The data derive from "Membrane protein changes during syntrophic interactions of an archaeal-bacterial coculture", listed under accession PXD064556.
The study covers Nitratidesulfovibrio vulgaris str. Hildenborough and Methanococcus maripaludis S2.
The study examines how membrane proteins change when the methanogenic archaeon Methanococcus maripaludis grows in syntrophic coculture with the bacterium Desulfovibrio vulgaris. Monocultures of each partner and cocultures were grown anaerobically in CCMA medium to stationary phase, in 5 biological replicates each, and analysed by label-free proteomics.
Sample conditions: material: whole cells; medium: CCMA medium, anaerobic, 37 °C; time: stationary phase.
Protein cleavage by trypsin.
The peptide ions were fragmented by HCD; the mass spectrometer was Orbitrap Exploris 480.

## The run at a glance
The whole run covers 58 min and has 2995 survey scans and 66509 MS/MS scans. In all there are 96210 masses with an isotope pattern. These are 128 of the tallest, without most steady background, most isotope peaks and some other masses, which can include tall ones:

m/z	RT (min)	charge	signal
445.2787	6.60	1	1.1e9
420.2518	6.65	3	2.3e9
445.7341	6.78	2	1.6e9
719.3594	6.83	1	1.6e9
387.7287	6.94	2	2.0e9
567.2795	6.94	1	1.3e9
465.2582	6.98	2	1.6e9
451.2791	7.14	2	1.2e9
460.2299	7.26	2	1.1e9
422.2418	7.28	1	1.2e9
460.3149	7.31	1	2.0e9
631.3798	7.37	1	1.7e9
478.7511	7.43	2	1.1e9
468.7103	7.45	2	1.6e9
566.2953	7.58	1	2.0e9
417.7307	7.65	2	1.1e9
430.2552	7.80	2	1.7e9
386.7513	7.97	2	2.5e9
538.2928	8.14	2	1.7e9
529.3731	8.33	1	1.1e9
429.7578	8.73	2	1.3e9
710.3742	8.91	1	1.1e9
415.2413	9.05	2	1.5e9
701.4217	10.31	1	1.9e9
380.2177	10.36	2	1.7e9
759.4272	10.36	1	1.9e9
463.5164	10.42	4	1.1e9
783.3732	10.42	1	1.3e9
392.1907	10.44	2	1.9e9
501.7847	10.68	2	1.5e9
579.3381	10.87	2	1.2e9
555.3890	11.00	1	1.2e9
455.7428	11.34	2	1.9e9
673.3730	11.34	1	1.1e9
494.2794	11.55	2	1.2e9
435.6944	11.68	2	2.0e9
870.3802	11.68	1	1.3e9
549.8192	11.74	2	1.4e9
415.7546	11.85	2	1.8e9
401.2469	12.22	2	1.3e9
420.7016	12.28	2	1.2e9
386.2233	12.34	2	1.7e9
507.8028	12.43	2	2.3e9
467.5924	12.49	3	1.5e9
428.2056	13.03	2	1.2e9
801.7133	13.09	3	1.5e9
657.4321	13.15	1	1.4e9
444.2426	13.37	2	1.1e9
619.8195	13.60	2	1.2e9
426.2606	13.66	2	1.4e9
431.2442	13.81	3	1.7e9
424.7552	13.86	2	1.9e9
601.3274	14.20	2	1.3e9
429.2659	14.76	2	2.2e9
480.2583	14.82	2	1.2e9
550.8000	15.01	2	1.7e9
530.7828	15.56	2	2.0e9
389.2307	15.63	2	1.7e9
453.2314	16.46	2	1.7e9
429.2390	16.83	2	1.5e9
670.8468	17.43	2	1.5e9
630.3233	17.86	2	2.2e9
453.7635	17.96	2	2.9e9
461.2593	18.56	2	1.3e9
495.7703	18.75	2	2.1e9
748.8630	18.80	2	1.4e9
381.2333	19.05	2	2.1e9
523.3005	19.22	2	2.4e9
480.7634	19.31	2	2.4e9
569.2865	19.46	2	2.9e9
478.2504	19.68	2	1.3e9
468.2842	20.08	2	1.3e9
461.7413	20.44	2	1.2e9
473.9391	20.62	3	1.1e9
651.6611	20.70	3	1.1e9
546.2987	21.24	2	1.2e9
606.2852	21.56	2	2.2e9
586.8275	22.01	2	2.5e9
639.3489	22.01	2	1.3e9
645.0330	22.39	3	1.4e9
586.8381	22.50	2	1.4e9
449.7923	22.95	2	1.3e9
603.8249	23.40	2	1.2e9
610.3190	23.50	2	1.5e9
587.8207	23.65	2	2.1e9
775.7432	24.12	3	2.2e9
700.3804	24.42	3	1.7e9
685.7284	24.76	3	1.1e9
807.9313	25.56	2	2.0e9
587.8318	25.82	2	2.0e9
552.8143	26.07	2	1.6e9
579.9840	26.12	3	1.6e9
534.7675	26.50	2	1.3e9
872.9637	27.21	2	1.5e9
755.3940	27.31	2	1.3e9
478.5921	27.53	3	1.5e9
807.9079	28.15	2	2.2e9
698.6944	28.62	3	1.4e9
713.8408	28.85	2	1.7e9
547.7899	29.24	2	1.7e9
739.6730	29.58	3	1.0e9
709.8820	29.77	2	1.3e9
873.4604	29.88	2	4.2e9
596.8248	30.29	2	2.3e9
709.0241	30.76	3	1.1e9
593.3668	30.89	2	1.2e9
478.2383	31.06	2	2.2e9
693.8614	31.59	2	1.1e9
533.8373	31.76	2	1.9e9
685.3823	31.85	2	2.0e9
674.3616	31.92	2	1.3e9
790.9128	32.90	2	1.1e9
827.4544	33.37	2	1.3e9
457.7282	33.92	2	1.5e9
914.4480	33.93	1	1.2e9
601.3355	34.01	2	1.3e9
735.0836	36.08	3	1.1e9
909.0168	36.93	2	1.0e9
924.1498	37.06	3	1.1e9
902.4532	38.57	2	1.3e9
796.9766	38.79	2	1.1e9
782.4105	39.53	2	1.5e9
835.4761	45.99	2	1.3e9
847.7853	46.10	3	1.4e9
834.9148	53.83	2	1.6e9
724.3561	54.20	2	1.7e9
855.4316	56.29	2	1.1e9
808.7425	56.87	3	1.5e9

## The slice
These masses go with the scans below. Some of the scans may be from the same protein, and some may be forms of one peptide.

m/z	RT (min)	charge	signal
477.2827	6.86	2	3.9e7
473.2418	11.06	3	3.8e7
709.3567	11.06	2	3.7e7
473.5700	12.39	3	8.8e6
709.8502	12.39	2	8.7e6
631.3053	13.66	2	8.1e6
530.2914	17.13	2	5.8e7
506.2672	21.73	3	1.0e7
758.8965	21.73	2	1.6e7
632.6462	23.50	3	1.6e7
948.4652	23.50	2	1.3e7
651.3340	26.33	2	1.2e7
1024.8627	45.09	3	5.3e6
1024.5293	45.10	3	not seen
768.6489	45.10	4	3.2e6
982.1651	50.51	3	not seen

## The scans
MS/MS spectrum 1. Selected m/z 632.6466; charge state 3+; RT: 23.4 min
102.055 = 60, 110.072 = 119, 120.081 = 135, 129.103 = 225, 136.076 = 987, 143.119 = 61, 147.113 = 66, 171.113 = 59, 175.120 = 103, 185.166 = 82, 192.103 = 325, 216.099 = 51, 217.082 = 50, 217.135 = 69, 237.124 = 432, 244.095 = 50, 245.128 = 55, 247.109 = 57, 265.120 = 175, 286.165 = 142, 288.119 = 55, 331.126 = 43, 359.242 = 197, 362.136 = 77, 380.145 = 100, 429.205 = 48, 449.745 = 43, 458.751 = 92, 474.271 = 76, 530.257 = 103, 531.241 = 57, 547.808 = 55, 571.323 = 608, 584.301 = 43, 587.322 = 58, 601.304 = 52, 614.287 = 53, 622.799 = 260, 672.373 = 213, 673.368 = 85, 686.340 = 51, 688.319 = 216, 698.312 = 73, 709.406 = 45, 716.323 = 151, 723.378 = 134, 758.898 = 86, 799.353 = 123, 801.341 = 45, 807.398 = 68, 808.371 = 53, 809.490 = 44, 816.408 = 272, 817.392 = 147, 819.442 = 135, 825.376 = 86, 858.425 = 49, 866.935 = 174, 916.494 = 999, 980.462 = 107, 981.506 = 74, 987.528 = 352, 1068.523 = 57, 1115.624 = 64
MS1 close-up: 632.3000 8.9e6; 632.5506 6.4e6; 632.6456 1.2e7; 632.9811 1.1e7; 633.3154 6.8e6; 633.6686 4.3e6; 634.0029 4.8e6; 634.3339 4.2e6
Putative peptide: YTDATNDKAPFTPDALR - 99%
Source protein: Leucine--tRNA ligase (leuS, Q72CT7, Nitratidesulfovibrio vulgaris)
Interpreted peaks:
| m/z | ion |
|---|---|
| 120.08 | imm. F |
| 136.08 | imm. Y |
| 175.12 | y1 |
| 216.10 | internal-TN |
| 217.08 | internal-TD |
| 217.14 | internal-PF-CO |
| 237.12 | a2 |
| 245.13 | internal-PF |
| 247.11 | b2-H2O |
| 265.12 | b2 |
| 286.17 | y5++ |
| 288.12 | internal-TDA |
| 331.13 | internal-TND |
| 359.24 | y3 |
| 362.14 | b3-H2O |
| 380.15 | b3 |
| 449.75 | y8-H2O++ |
| 458.75 | y8++ |
| 474.27 | y4 |
| 571.32 | y5 |
| 672.37 | y6 |
| 723.38 | y13++ |
| 758.90 | y14++ |
| 807.40 | y15-H2O++ |
| 816.41 | y15++ |
| 819.44 | y7 |
| 858.43 | y16-NH3++ |
| 866.94 | y16++ |
| 916.49 | y8 |
| 987.53 | y9 |
| 1115.62 | y10 |

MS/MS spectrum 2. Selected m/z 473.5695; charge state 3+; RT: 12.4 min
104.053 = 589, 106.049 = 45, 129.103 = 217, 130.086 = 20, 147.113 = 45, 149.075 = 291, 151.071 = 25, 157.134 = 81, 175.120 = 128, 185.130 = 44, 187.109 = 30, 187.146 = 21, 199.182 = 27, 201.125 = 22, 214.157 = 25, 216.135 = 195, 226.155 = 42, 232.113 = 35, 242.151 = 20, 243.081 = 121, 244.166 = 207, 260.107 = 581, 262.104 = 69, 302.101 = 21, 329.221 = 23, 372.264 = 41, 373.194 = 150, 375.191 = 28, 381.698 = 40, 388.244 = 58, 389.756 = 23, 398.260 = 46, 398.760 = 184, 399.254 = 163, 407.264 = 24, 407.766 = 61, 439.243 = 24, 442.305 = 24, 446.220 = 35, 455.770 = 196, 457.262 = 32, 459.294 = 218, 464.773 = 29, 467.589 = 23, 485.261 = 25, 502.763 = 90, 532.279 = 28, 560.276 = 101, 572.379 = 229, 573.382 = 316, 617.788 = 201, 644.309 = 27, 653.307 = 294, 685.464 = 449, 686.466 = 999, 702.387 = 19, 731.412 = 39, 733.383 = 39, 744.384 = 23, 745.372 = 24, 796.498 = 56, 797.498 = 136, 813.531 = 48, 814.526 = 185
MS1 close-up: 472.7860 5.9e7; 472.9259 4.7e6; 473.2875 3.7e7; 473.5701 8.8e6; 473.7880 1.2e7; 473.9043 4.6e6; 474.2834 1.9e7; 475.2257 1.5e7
Putative peptide: IADDLETTGN[+0.9840]GRR - 75%; alternatively something unlisted - 25%
Source protein: Leucine--tRNA ligase (leuS, Q72CT7, Nitratidesulfovibrio vulgaris), if the peptide is right
Interpreted peaks:
| m/z | ion |
|---|---|
| 157.13 | a2 |
| 175.12 | y1 |
| 185.13 | b2 |
| 381.70 | y7++ |
| 388.24 | y3 |
| 446.22 | y8++ |
| 485.26 | y4-H2O |
| 502.76 | y9++ |
| 560.28 | y10++ |
| 617.79 | y11++ |
| 644.31 | y6-NH3 |
| 653.31 | y12++ |
| 744.38 | y7-H2O |

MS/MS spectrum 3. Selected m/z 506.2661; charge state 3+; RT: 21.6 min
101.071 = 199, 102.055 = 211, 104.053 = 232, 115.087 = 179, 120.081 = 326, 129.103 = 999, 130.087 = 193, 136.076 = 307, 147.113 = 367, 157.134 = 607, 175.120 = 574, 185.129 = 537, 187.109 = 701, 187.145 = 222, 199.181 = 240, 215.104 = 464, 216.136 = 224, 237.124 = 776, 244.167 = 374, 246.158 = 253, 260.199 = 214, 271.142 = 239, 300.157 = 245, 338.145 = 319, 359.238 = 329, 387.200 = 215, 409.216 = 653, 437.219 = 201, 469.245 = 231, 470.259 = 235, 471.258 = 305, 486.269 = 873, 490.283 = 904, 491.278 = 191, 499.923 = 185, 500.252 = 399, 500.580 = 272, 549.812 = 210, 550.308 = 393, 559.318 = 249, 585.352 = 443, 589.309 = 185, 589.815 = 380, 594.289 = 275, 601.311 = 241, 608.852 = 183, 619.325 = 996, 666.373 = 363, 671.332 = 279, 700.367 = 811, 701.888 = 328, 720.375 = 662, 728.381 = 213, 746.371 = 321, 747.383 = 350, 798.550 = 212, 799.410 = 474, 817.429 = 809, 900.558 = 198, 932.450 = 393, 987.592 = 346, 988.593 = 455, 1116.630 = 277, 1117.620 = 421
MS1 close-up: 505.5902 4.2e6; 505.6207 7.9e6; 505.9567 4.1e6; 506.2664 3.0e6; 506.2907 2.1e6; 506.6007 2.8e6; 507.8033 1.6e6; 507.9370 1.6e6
Putative peptide: SKGNVVDPTEMIAR - 99%
Source protein: Leucine--tRNA ligase (leuS, Q72CT7, Nitratidesulfovibrio vulgaris)
Interpreted peaks:
| m/z | ion |
|---|---|
| 102.06 | imm. E |
| 104.05 | imm. M |
| 175.12 | y1 |
| 216.14 | b2 |
| 246.16 | y2 |
| 271.14 | internal-GNV |
| 359.24 | y3 |
| 387.20 | b4 |
| 409.22 | y7++ |
| 469.25 | b5-NH3 |
| 486.27 | b5 |
| 490.28 | y4 |
| 601.31 | y5-H2O |
| 619.33 | y5 |
| 700.37 | b7 |
| 720.38 | y6 |
| 799.41 | y7-H2O |
| 817.43 | y7 |
| 932.45 | y8 |
Likely interfering peptide: IADVESDANIKVLK, 3+, precursor 505.62. Ions: y1 147.11, b2 185.13, y2 260.20, b3 300.16, y8 900.56, y9 987.59, y10 1116.63

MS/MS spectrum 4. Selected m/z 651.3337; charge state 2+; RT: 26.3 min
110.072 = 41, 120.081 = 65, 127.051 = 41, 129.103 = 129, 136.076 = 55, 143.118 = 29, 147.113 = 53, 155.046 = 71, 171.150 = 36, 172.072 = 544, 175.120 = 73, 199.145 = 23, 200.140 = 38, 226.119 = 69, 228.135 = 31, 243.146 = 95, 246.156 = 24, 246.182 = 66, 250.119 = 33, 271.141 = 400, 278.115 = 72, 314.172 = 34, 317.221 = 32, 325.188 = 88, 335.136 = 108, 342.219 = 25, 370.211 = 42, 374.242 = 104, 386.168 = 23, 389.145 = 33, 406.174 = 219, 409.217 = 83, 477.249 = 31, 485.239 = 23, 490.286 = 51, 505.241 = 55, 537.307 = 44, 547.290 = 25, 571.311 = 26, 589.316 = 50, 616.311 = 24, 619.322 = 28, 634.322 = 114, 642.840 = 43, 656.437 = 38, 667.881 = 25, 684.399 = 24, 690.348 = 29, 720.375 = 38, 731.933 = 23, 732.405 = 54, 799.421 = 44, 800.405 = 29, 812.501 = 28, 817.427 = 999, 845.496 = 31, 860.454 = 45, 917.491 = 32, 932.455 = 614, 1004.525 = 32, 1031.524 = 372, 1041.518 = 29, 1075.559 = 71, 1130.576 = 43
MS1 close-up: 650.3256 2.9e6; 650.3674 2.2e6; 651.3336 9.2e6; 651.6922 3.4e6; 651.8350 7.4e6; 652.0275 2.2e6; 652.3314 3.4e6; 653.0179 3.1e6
Compared with scan 3, this peptide measures about 215.12 Da lighter. Recurring here: scan 3's y1, y2, y4, y5, y6, y7, y7++ and y8. Moved by the same mass: that scan's b4 to 172.07 (b2 here), b5 to 271.14 (b3 here), b7 to 485.24 (b5 here).
Putative peptide: GNVVDPTEMIAR - 99%
Source protein: Leucine--tRNA ligase (leuS, Q72CT7, Nitratidesulfovibrio vulgaris)
Interpreted peaks:
| m/z | ion |
|---|---|
| 155.05 | b2-NH3 |
| 171.15 | internal-VV-CO |
| 172.07 | b2 |
| 175.12 | y1 |
| 199.15 | internal-VV |
| 243.15 | a3 |
| 246.16 | y2 |
| 271.14 | b3 |
| 314.17 | internal-VVD |
| 370.21 | b4 |
| 409.22 | y7++ |
| 485.24 | b5 |
| 490.29 | y4 |
| 619.32 | y5 |
| 720.38 | y6 |
| 799.42 | y7-H2O |
| 800.41 | y7-NH3 |
| 817.43 | y7 |
| 932.46 | y8 |
| 1031.52 | y9 |

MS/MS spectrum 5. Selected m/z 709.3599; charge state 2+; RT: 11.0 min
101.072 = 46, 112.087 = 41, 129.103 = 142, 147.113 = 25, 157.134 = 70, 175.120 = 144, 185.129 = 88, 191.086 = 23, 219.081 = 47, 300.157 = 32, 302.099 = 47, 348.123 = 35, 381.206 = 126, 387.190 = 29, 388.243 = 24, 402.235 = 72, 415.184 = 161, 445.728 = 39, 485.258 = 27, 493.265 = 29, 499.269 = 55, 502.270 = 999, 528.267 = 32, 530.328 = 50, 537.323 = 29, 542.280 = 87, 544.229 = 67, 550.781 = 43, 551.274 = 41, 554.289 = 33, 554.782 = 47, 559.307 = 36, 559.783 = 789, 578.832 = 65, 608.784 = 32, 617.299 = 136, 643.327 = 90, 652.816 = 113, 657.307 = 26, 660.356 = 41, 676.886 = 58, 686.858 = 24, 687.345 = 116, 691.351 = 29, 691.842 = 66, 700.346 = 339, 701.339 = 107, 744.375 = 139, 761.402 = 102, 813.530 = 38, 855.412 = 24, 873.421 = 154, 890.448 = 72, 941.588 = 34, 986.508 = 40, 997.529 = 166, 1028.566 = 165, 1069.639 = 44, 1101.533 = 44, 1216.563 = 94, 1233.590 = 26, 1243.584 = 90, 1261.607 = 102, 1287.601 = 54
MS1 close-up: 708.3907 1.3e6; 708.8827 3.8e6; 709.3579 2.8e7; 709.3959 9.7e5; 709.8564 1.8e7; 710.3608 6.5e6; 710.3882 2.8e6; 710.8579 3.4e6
Putative peptide: IADDLETTGNGRR - 99%
Source protein: Leucine--tRNA ligase (leuS, Q72CT7, Nitratidesulfovibrio vulgaris)
Interpreted peaks:
| m/z | ion |
|---|---|
| 112.09 | imm. R-NH3 |
| 157.13 | a2 |
| 175.12 | y1 |
| 185.13 | b2 |
| 300.16 | b3 |
| 302.10 | internal-ADD |
| 381.21 | y7++ |
| 387.19 | a4 |
| 388.24 | y3 |
| 415.18 | b4 |
| 445.73 | y8++ |
| 485.26 | y4-NH3 |
| 493.27 | y9-H2O++ |
| 502.27 | y9++ |
| 528.27 | b5 |
| 542.28 | y5-NH3 |
| 550.78 | y10-H2O++ |
| 551.27 | y10-NH3++ |
| 559.31 | y5 |
| 559.78 | y10++ |
| 608.78 | y11-NH3++ |
| 617.30 | y11++ |
| 643.33 | y6-NH3 |
| 652.82 | y12++ |
| 657.31 | b6 |
| 660.36 | y6 |
| 700.35 | p-H2O++ |
| 744.38 | y7-NH3 |
| 761.40 | y7 |
| 873.42 | y8-NH3 |
| 890.45 | y8 |
| 986.51 | y9-NH3 |
| 1101.53 | y10-NH3 |
| 1216.56 | y11-NH3 |
| 1233.59 | y11 |
| 1287.60 | y12-NH3 |

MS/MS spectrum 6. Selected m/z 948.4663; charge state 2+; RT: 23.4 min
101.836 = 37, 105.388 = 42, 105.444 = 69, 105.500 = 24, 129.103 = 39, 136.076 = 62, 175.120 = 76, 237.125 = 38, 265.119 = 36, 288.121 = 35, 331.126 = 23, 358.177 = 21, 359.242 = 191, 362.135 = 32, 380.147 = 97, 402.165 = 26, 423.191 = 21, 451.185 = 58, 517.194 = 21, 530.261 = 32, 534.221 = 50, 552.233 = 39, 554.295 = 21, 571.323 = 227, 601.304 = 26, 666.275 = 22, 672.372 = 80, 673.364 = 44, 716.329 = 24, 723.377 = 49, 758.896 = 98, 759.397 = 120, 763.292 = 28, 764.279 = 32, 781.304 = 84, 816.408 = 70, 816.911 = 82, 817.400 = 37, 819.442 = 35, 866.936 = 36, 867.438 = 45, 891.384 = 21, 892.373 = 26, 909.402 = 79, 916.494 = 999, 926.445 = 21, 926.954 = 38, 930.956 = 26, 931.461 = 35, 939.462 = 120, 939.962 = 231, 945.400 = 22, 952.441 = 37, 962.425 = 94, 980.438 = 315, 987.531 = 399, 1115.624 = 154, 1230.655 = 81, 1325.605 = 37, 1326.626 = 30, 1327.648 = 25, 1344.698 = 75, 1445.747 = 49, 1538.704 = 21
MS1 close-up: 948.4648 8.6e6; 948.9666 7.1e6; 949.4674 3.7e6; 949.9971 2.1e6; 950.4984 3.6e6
The same neutral mass as scan 1, in a different charge state and at about the same time. Shared peaks include that scan's y7, y8, y9, y10, y13++, y14++, y15++ and y16++.
Putative peptide: YTDATNDKAPFTPDALR - 99%
Source protein: Leucine--tRNA ligase (leuS, Q72CT7, Nitratidesulfovibrio vulgaris)
Interpreted peaks:
| m/z | ion |
|---|---|
| 136.08 | imm. Y |
| 175.12 | y1 |
| 237.13 | a2 |
| 265.12 | b2 |
| 288.12 | internal-TDA |
| 331.13 | internal-TND |
| 358.18 | internal-NDK |
| 359.24 | y3 |
| 362.14 | b3-H2O |
| 380.15 | b3 |
| 402.17 | internal-DATN |
| 423.19 | a4 |
| 451.19 | b4 |
| 534.22 | b5-H2O |
| 552.23 | b5 |
| 554.30 | y5-NH3 |
| 571.32 | y5 |
| 666.28 | b6 |
| 672.37 | y6 |
| 723.38 | y13++ |
| 758.90 | y14++ |
| 759.40 | y14++ isotope |
| 763.29 | b7-H2O |
| 764.28 | b7-NH3 |
| 781.30 | b7 |
| 816.41 | y15++ |
| 816.91 | y15++ isotope |
| 819.44 | y7 |
| 866.94 | y16++ |
| 867.44 | y16++ isotope |
| 891.38 | b8-H2O |
| 892.37 | b8-NH3 |
| 909.40 | b8 |
| 916.49 | y8 |
| 939.46 | p-H2O++ |
| 939.96 | p-H2O++ isotope |
| 952.44 | a9 |
| 962.43 | b9-H2O |
| 980.44 | b9 |
| 987.53 | y9 |
| 1115.62 | y10 |
| 1230.66 | y11 |
| 1325.61 | b12 |
| 1344.70 | y12 |
| 1445.75 | y13 |

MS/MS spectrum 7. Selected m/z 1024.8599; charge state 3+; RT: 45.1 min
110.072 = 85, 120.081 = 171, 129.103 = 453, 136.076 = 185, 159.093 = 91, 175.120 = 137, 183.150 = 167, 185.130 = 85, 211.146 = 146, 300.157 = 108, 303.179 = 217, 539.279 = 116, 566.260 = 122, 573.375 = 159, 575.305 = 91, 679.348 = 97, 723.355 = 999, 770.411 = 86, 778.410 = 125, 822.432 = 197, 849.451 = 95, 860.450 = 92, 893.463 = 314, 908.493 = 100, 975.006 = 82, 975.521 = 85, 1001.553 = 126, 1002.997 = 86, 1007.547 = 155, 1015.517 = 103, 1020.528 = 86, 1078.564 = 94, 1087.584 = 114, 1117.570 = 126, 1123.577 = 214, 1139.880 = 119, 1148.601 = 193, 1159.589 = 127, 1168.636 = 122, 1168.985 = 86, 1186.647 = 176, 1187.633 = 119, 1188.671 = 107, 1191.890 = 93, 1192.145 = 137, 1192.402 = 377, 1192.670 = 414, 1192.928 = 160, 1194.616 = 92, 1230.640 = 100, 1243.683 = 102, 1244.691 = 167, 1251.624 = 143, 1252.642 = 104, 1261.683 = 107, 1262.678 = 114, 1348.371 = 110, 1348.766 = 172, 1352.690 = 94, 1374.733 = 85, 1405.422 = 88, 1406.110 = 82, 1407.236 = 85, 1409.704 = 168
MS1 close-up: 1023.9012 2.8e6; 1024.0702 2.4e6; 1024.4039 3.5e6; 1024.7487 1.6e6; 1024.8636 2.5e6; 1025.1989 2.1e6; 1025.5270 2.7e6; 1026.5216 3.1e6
Putative peptide: KMPIWVANFVLAEYGTGAVMAVPAHDQR with an M+1 precursor - 90%
Source protein: Leucine--tRNA ligase (leuS, Q72CT7, Nitratidesulfovibrio vulgaris)
Interpreted peaks:
| m/z | ion |
|---|---|
| 110.07 | imm. H |
| 120.08 | imm. F |
| 136.08 | imm. Y |
| 159.09 | imm. W |
| 175.12 | y1 |
| 303.18 | y2 |
| 723.36 | y6 |
| 822.43 | y7 |
| 860.45 | b15++ |
| 893.46 | y8 |
| 975.01 | b18++ |
| 1087.58 | b9 |
| 1123.58 | y10 |
| 1168.64 | b10-H2O |
| 1186.65 | b10 |
| 1194.62 | y11 |
| 1251.62 | y12 |
| 1352.69 | y13 |
| 1409.70 | y14 |

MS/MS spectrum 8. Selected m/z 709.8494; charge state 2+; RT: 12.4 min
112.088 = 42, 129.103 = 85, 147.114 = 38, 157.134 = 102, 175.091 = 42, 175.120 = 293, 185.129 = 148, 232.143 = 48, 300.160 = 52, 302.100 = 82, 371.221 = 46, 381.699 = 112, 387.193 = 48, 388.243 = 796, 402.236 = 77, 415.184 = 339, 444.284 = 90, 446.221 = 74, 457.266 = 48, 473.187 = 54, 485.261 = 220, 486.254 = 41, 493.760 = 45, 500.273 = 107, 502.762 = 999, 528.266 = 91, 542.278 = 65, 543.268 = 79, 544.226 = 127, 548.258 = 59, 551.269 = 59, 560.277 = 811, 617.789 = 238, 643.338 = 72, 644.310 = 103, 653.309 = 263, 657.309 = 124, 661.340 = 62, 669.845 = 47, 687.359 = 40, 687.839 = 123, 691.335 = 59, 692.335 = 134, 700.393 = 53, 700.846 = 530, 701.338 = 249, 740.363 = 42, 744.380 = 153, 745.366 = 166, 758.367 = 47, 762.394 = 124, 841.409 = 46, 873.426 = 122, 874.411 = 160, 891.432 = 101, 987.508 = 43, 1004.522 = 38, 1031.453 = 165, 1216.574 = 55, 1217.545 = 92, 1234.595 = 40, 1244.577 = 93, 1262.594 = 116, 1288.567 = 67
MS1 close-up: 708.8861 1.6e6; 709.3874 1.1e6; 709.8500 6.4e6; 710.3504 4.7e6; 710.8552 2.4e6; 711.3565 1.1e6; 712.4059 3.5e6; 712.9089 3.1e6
Relative to scan 5, the neutral mass is about 0.98 Da heavier. Shared peaks include that scan's b2, b3, b4, b5, b6, y1 and y3. Moved by the same mass, divided by the ion's charge: scan 5's y6 to 661.34, y7 to 762.39, y7++ to 381.70, y8 to 891.43, y8++ to 446.22.
Putative peptide: IADDLETTGN[+0.9840]GRR - 99%
Source protein: Leucine--tRNA ligase (leuS, Q72CT7, Nitratidesulfovibrio vulgaris)
Interpreted peaks:
| m/z | ion |
|---|---|
| 112.09 | imm. R-NH3 |
| 157.13 | a2 |
| 175.12 | y1 |
| 185.13 | b2 |
| 300.16 | b3 |
| 302.10 | internal-ADD |
| 371.22 | y3-NH3 |
| 381.70 | y7++ |
| 388.24 | y3 |
| 415.18 | b4 |
| 446.22 | y8++ |
| 473.19 | internal-DDLE |
| 485.26 | y4-H2O |
| 493.76 | y9-H2O++ |
| 500.27 | a5 |
| 502.76 | y9++ |
| 528.27 | b5 |
| 543.27 | y5-NH3 |
| 551.27 | y10-H2O++ |
| 560.28 | y10++ |
| 617.79 | y11++ |
| 643.34 | y6-H2O |
| 644.31 | y6-NH3 |
| 653.31 | y12++ |
| 657.31 | b6 |
| 661.34 | y6 |
| 700.85 | p-H2O++ |
| 701.34 | p-NH3++ |
| 744.38 | y7-H2O |
| 745.37 | y7-NH3 |
| 758.37 | b7 |
| 762.39 | y7 |
| 841.41 | b8-H2O |
| 873.43 | y8-H2O |
| 874.41 | y8-NH3 |
| 891.43 | y8 |
| 1004.52 | y9 |
| 1031.45 | b10 |
| 1216.57 | y11-H2O |
| 1217.55 | y11-NH3 |
| 1244.58 | b12 |
| 1288.57 | y12-NH3 |

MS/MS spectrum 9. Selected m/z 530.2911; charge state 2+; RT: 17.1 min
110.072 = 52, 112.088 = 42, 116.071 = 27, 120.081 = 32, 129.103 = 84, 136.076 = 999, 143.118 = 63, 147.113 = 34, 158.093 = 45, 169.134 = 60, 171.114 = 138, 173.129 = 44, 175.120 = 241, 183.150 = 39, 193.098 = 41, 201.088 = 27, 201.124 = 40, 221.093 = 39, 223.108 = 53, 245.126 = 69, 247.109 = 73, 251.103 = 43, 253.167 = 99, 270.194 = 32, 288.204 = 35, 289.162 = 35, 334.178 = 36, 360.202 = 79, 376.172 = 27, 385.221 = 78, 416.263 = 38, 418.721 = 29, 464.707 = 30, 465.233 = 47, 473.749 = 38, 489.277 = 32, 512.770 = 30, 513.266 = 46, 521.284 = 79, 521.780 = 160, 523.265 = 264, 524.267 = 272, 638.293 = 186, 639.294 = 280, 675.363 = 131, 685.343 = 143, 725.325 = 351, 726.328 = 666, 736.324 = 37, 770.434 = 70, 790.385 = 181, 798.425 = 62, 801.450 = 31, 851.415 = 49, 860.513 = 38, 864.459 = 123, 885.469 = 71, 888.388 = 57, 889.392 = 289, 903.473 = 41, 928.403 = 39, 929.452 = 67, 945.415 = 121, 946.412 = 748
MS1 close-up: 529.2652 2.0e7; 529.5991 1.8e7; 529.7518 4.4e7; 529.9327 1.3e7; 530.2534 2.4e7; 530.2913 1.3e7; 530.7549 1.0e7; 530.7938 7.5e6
Putative peptide: LRDWNISR - 99%
Source protein: Leucine--tRNA ligase (leuS, Q72CT7, Nitratidesulfovibrio vulgaris)
Interpreted peaks:
| m/z | ion |
|---|---|
| 112.09 | imm. R-NH3 |
| 158.09 | y1-NH3 |
| 175.12 | y1 |
| 245.13 | y2-NH3 |
| 253.17 | b2-NH3 |
| 270.19 | b2 |
| 385.22 | b3 |
| 465.23 | y7-NH3++ |
| 473.75 | y7++ |
| 489.28 | y4 |
| 521.28 | p-H2O++ |
| 521.78 | p-NH3++ |
| 675.36 | y5 |
| 685.34 | b5 |
| 770.43 | a6 |
| 790.39 | y6 |
| 798.43 | b6 |
| 885.47 | b7 |
| 929.45 | y7-NH3 |

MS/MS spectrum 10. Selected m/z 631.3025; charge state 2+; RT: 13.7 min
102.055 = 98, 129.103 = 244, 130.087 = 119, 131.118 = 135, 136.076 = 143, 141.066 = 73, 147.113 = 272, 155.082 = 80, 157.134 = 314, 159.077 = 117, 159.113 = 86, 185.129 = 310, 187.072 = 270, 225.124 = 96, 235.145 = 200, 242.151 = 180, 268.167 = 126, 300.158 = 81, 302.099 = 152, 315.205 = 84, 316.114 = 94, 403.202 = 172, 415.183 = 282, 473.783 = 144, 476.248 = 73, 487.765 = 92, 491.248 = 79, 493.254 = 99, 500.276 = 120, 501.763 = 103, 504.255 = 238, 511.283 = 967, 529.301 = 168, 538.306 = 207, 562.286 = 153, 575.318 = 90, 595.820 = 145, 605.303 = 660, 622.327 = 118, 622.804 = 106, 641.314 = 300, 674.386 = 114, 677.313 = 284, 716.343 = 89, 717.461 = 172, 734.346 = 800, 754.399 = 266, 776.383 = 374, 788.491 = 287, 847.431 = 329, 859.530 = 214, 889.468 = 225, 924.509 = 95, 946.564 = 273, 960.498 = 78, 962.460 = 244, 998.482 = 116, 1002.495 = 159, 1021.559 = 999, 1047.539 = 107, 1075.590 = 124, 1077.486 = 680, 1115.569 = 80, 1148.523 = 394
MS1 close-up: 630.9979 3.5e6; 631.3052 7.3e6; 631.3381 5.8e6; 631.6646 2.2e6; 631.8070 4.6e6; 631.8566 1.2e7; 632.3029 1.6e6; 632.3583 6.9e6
Relative to scan 5, the neutral mass is about 156.11 Da lighter. Shared peaks include that scan's b2, b3 and b4. Moved by the same mass: that scan's y5 to 403.20 (y4 here), y8 to 734.35 (y7 here), y11 to 1077.49 (y10 here).
Putative peptide: IADDLETTGNGR - 90%
Source protein: Leucine--tRNA ligase (leuS, Q72CT7, Nitratidesulfovibrio vulgaris)
Interpreted peaks:
| m/z | ion |
|---|---|
| 102.06 | imm. E |
| 157.13 | a2 |
| 185.13 | b2 |
| 300.16 | b3 |
| 302.10 | internal-ADD |
| 403.20 | y4 |
| 415.18 | b4 |
| 504.26 | y5 |
| 605.30 | y6 |
| 734.35 | y7 |
| 847.43 | y8 |
| 962.46 | y9 |
| 1077.49 | y10 |
| 1148.52 | y11 |
Likely interfering peptide: LQPGIIGSHANR, 2+, precursor 631.86. Ions: b2 242.15, y6 641.31, y7 754.40, y9 924.51, y10 1021.56

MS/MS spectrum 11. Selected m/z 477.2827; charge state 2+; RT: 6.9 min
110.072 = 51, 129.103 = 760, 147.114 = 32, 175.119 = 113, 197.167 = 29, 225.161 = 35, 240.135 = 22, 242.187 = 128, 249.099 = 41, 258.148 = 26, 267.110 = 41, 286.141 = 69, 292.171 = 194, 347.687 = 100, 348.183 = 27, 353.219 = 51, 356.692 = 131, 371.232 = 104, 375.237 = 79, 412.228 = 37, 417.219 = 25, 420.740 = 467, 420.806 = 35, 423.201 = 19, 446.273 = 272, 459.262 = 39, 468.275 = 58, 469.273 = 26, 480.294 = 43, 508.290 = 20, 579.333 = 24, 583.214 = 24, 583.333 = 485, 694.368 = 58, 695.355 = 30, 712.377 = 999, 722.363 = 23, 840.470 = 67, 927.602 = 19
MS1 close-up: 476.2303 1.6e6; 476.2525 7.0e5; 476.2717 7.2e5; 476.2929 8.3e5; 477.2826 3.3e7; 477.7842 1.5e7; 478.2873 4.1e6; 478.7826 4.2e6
Putative peptide: LKEHATVR - 99%
Source protein: Leucine--tRNA ligase (leuS, Q72CT7, Nitratidesulfovibrio vulgaris)
Interpreted peaks:
| m/z | ion |
|---|---|
| 110.07 | imm. H |
| 175.12 | y1 |
| 225.16 | b2-NH3 |
| 240.14 | internal-KE-H2O |
| 242.19 | b2 |
| 249.10 | internal-EH-H2O |
| 258.15 | internal-KE |
| 267.11 | internal-EH |
| 292.17 | y5++ |
| 347.69 | y6-H2O++ |
| 353.22 | b3-H2O |
| 356.69 | y6++ |
| 371.23 | b3 |
| 375.24 | y3 |
| 412.23 | y7-NH3++ |
| 420.74 | y7++ |
| 446.27 | y4 |
| 468.28 | p-H2O++ |
| 480.29 | a4 |
| 508.29 | b4 |
| 579.33 | b5 |
| 583.33 | y5 |
| 694.37 | y6-H2O |
| 695.36 | y6-NH3 |
| 712.38 | y6 |
| 840.47 | y7 |

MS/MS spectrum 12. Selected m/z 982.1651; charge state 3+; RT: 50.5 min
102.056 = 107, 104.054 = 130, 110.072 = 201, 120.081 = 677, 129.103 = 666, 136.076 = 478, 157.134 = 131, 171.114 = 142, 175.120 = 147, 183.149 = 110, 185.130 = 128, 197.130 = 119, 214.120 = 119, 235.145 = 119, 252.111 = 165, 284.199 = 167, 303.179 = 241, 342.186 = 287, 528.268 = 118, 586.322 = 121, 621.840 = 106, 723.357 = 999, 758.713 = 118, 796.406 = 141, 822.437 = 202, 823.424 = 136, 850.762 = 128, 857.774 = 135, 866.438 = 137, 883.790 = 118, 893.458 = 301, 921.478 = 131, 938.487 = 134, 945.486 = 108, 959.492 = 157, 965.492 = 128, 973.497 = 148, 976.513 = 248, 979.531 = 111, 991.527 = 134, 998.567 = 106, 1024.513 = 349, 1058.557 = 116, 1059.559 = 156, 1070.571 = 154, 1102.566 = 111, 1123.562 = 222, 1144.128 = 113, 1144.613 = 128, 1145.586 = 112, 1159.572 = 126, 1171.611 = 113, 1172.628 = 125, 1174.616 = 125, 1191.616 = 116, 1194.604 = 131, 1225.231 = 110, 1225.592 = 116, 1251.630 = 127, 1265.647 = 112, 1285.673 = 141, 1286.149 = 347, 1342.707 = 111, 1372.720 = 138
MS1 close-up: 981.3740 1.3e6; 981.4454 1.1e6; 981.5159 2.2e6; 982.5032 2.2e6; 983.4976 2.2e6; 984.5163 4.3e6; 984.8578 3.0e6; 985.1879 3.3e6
Putative peptide: MPIWVANFVLAEYGTGAVMAVPAHDQR with an M+1 precursor - 95%
Source protein: Leucine--tRNA ligase (leuS, Q72CT7, Nitratidesulfovibrio vulgaris)
Interpreted peaks:
| m/z | ion |
|---|---|
| 102.06 | imm. E |
| 104.05 | imm. M |
| 110.07 | imm. H |
| 120.08 | imm. F |
| 136.08 | imm. Y |
| 157.13 | internal-LA-CO |
| 171.11 | internal-VA |
| 175.12 | y1 |
| 185.13 | internal-LA |
| 197.13 | internal-VP |
| 284.20 | internal-VLA |
| 303.18 | y2 |
| 342.19 | b3 |
| 528.27 | b4 |
| 723.36 | y6 |
| 822.44 | y7 |
| 893.46 | y8 |
| 959.49 | b8 |
| 1024.51 | y9 |
| 1058.56 | b9 |
| 1059.56 | b9 isotope |
| 1123.56 | y10 |
| 1171.61 | b10 |
| 1194.60 | y11 |
| 1251.63 | y12 |

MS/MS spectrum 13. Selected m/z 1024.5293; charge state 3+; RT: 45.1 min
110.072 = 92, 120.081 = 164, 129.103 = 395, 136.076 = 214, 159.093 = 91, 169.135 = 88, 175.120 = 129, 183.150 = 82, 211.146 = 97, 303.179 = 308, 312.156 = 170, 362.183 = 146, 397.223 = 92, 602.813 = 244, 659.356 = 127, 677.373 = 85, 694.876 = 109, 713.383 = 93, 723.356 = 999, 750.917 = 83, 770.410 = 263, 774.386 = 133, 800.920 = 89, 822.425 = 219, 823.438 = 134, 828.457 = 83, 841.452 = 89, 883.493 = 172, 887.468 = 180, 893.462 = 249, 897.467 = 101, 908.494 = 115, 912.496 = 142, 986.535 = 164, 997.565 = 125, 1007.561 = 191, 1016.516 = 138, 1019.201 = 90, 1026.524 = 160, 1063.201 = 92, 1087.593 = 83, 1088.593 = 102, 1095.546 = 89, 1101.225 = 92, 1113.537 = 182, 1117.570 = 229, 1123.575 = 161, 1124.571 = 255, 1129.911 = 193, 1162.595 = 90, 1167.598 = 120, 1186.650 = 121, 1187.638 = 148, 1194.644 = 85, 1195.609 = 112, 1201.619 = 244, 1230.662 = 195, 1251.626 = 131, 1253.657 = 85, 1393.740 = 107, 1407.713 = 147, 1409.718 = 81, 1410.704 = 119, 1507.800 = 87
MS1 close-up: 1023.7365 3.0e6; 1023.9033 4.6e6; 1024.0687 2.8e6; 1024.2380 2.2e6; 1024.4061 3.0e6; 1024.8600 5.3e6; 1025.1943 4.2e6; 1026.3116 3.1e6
Putative peptide: KMPIWVANFVLAEYGTGAVMAVPAHDQR - 90%
Source protein: Leucine--tRNA ligase (leuS, Q72CT7, Nitratidesulfovibrio vulgaris)
Interpreted peaks:
| m/z | ion |
|---|---|
| 110.07 | imm. H |
| 120.08 | imm. F |
| 136.08 | imm. Y |
| 159.09 | imm. W |
| 175.12 | y1 |
| 303.18 | y2 |
| 362.18 | y6++ |
| 397.22 | internal-PIW |
| 677.37 | b12-NH3++ |
| 723.36 | y6 |
| 822.43 | y7 |
| 823.44 | b14-NH3++ |
| 893.46 | y8 |
| 1087.59 | b9 |
| 1088.59 | b9 isotope |
| 1123.58 | y10 |
| 1186.65 | b10 |
| 1251.63 | y12 |
| 1409.72 | y14 |
Likely interfering peptide: LTGGDVNYLMVLDGELGQR, 2+, precursor 1025.52. Ions: y8 887.47, y9 986.54, y10 1117.57, y11 1230.66

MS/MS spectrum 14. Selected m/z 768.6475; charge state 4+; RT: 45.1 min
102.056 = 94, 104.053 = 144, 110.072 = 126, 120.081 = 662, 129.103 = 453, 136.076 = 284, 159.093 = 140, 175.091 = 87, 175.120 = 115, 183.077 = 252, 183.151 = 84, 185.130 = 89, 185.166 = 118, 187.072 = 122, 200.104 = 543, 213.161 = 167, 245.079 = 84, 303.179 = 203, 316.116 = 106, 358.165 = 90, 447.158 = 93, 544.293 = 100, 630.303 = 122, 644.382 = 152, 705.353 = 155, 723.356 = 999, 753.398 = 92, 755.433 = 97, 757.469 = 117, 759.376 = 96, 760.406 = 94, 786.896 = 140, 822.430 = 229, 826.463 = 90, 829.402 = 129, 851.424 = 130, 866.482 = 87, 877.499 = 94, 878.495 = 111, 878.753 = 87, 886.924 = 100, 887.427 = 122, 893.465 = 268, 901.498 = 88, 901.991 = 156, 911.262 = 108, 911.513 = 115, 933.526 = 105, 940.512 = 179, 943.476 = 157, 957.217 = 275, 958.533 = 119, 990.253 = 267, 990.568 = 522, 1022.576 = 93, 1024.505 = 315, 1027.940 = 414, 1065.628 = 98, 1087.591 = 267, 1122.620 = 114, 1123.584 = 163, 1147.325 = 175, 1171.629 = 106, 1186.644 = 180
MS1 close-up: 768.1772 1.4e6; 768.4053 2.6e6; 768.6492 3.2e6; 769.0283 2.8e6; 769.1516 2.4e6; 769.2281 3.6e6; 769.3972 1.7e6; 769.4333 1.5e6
The same neutral mass as scan 13, at another charge and at about the same time. The peaks in common include that scan's b9, b10, y1, y2, y6, y7, y8 and y10.
Putative peptide: KMPIWVANFVLAEYGTGAVMAVPAHDQR - 99%
Source protein: Leucine--tRNA ligase (leuS, Q72CT7, Nitratidesulfovibrio vulgaris)
Interpreted peaks:
| m/z | ion |
|---|---|
| 102.06 | imm. E |
| 104.05 | imm. M |
| 110.07 | imm. H |
| 120.08 | imm. F |
| 136.08 | imm. Y |
| 159.09 | imm. W |
| 175.12 | y1 |
| 185.13 | internal-LA |
| 185.17 | internal-VL-CO |
| 213.16 | internal-VL |
| 303.18 | y2 |
| 544.29 | b9++ |
| 705.35 | y14++ |
| 723.36 | y6 |
| 755.43 | b6 |
| 786.90 | y15++ |
| 822.43 | y7 |
| 826.46 | b7 |
| 851.42 | y16++ |
| 886.92 | y17++ |
| 887.43 | y17++ isotope |
| 893.47 | y8 |
| 901.99 | b16-H2O++ |
| 940.51 | b8 |
| 943.48 | y18++ |
| 1024.51 | y9 |
| 1087.59 | b9 |
| 1123.58 | y10 |
| 1186.64 | b10 |

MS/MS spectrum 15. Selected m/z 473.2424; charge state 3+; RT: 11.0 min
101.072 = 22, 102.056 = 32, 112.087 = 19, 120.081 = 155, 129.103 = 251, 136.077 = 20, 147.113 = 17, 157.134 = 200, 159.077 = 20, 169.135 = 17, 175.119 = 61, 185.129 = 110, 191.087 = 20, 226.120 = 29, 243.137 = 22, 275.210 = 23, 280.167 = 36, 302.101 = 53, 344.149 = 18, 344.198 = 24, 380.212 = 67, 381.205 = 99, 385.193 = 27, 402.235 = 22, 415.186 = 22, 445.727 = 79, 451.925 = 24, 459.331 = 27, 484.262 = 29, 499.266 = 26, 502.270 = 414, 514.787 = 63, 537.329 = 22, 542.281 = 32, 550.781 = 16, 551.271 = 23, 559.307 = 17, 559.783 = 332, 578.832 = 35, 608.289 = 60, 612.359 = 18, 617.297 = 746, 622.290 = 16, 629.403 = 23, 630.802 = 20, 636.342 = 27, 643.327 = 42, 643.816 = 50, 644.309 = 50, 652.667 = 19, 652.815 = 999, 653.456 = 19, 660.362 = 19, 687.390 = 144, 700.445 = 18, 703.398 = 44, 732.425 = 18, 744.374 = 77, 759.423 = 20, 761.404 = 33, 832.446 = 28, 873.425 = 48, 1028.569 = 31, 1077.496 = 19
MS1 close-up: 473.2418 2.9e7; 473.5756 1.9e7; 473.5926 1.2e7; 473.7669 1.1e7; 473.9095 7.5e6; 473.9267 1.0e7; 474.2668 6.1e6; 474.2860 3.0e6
Same neutral mass as scan 5, at another charge and at about the same time. Shared peaks include scan 5's y6, y7, y7++, y8++, y9++, y10++, y11++ and y12++.
Putative peptide: IADDLETTGNGRR - 99%
Source protein: Leucine--tRNA ligase (leuS, Q72CT7, Nitratidesulfovibrio vulgaris)
Interpreted peaks:
| m/z | ion |
|---|---|
| 102.06 | imm. E |
| 112.09 | imm. R-NH3 |
| 157.13 | a2 |
| 159.08 | internal-TG |
| 175.12 | y1 |
| 185.13 | b2 |
| 243.14 | y4-NH3++ |
| 302.10 | internal-ADD |
| 344.15 | internal-DDL |
| 381.21 | y7++ |
| 385.19 | internal-GNGR |
| 415.19 | b4 |
| 445.73 | y8++ |
| 502.27 | y9++ |
| 542.28 | y5-NH3 |
| 550.78 | y10-H2O++ |
| 551.27 | y10-NH3++ |
| 559.31 | y5 |
| 559.78 | y10++ |
| 608.29 | y11-H2O++ |
| 617.30 | y11++ |
| 643.33 | y6-NH3 |
| 643.82 | y12-H2O++ |
| 652.82 | y12++ |
| 660.36 | y6 |
| 744.37 | y7-NH3 |
| 761.40 | y7 |
| 873.43 | y8-NH3 |
Likely interfering peptide: FDKPVEDEAIKK, 3+, precursor 473.59. Ions: y1 147.11, y2 275.21, y4 459.33, y6 703.40, y7 832.45, y9 1028.57

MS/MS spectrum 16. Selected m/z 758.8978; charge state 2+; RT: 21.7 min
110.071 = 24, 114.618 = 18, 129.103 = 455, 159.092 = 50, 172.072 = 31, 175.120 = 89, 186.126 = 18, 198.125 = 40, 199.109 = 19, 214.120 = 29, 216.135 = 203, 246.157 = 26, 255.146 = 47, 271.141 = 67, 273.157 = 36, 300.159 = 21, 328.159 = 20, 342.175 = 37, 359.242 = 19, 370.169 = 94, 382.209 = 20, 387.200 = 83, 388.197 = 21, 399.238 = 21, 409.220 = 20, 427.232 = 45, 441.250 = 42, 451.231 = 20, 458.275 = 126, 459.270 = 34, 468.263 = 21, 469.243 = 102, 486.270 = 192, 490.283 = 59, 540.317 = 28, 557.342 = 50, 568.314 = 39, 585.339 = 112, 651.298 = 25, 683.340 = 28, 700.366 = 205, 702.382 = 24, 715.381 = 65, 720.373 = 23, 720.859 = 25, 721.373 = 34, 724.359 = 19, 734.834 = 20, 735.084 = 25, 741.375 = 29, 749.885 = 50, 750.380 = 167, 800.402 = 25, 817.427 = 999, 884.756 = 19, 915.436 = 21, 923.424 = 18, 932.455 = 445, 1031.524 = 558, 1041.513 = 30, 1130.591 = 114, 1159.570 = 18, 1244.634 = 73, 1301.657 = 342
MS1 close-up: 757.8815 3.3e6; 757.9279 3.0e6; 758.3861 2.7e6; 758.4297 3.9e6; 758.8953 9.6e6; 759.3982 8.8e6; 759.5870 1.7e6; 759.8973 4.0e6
The same neutral mass as scan 3, in a different charge state and at about the same time. The peaks in common include that scan's y1, y2, y3, y4, y6, y7, y7++ and y8.
Putative peptide: SKGNVVDPTEMIAR - 99%
Source protein: Leucine--tRNA ligase (leuS, Q72CT7, Nitratidesulfovibrio vulgaris)
Interpreted peaks:
| m/z | ion |
|---|---|
| 172.07 | internal-GN |
| 175.12 | y1 |
| 186.13 | internal-KG |
| 198.13 | b2-H2O |
| 199.11 | b2-NH3 |
| 214.12 | internal-NV |
| 216.14 | b2 |
| 246.16 | y2 |
| 255.15 | b3-H2O |
| 271.14 | internal-GNV |
| 273.16 | b3 |
| 342.18 | b7-NH3++ |
| 359.24 | y3 |
| 387.20 | b4 |
| 399.24 | internal-KGNV |
| 409.22 | y7++ |
| 458.28 | a5 |
| 468.26 | b5-H2O |
| 469.24 | b5-NH3 |
| 486.27 | b5 |
| 490.28 | y4 |
| 557.34 | a6 |
| 568.31 | b6-NH3 |
| 585.34 | b6 |
| 683.34 | b7-NH3 |
| 700.37 | b7 |
| 715.38 | y13++ |
| 720.37 | y6 |
| 749.89 | p-H2O++ |
| 750.38 | p-NH3++ |
| 800.40 | y7-NH3 |
| 817.43 | y7 |
| 915.44 | y8-NH3 |
| 932.46 | y8 |
| 1031.52 | y9 |
| 1130.59 | y10 |
| 1244.63 | y11 |
| 1301.66 | y12 |

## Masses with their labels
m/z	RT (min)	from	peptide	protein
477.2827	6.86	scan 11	LKEHATVR	leuS
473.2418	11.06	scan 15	IADDLETTGNGRR	leuS
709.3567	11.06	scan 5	IADDLETTGNGRR	leuS
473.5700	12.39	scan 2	IADDLETTGN[+0.9840]GRR (uncertain)	leuS, if the peptide is right
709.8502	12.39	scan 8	IADDLETTGN[+0.9840]GRR	leuS
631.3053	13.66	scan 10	IADDLETTGNGR	leuS
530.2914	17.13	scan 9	LRDWNISR	leuS
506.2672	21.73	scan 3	SKGNVVDPTEMIAR	leuS
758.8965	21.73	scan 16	SKGNVVDPTEMIAR	leuS
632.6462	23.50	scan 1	YTDATNDKAPFTPDALR	leuS
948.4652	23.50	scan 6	YTDATNDKAPFTPDALR	leuS
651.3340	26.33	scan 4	GNVVDPTEMIAR	leuS
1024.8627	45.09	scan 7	KMPIWVANFVLAEYGTGAVMAVPAHDQR with an M+1 precursor	leuS
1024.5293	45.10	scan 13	KMPIWVANFVLAEYGTGAVMAVPAHDQR	leuS
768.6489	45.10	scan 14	KMPIWVANFVLAEYGTGAVMAVPAHDQR	leuS
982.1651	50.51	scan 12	MPIWVANFVLAEYGTGAVMAVPAHDQR with an M+1 precursor	leuS

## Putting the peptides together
- Scans 1, 3, 4, 5, 6, 7, 8, 9, 10, 11, 12, 13, 14, 15 and 16: 9 peptides of Leucine--tRNA ligase (leuS, Q72CT7, Nitratidesulfovibrio vulgaris). These scans cover residues 319-346, 402-414, 420-427, 509-525, 585-598 and 669-676 of its 829 residues. Scan 2 may belong here too.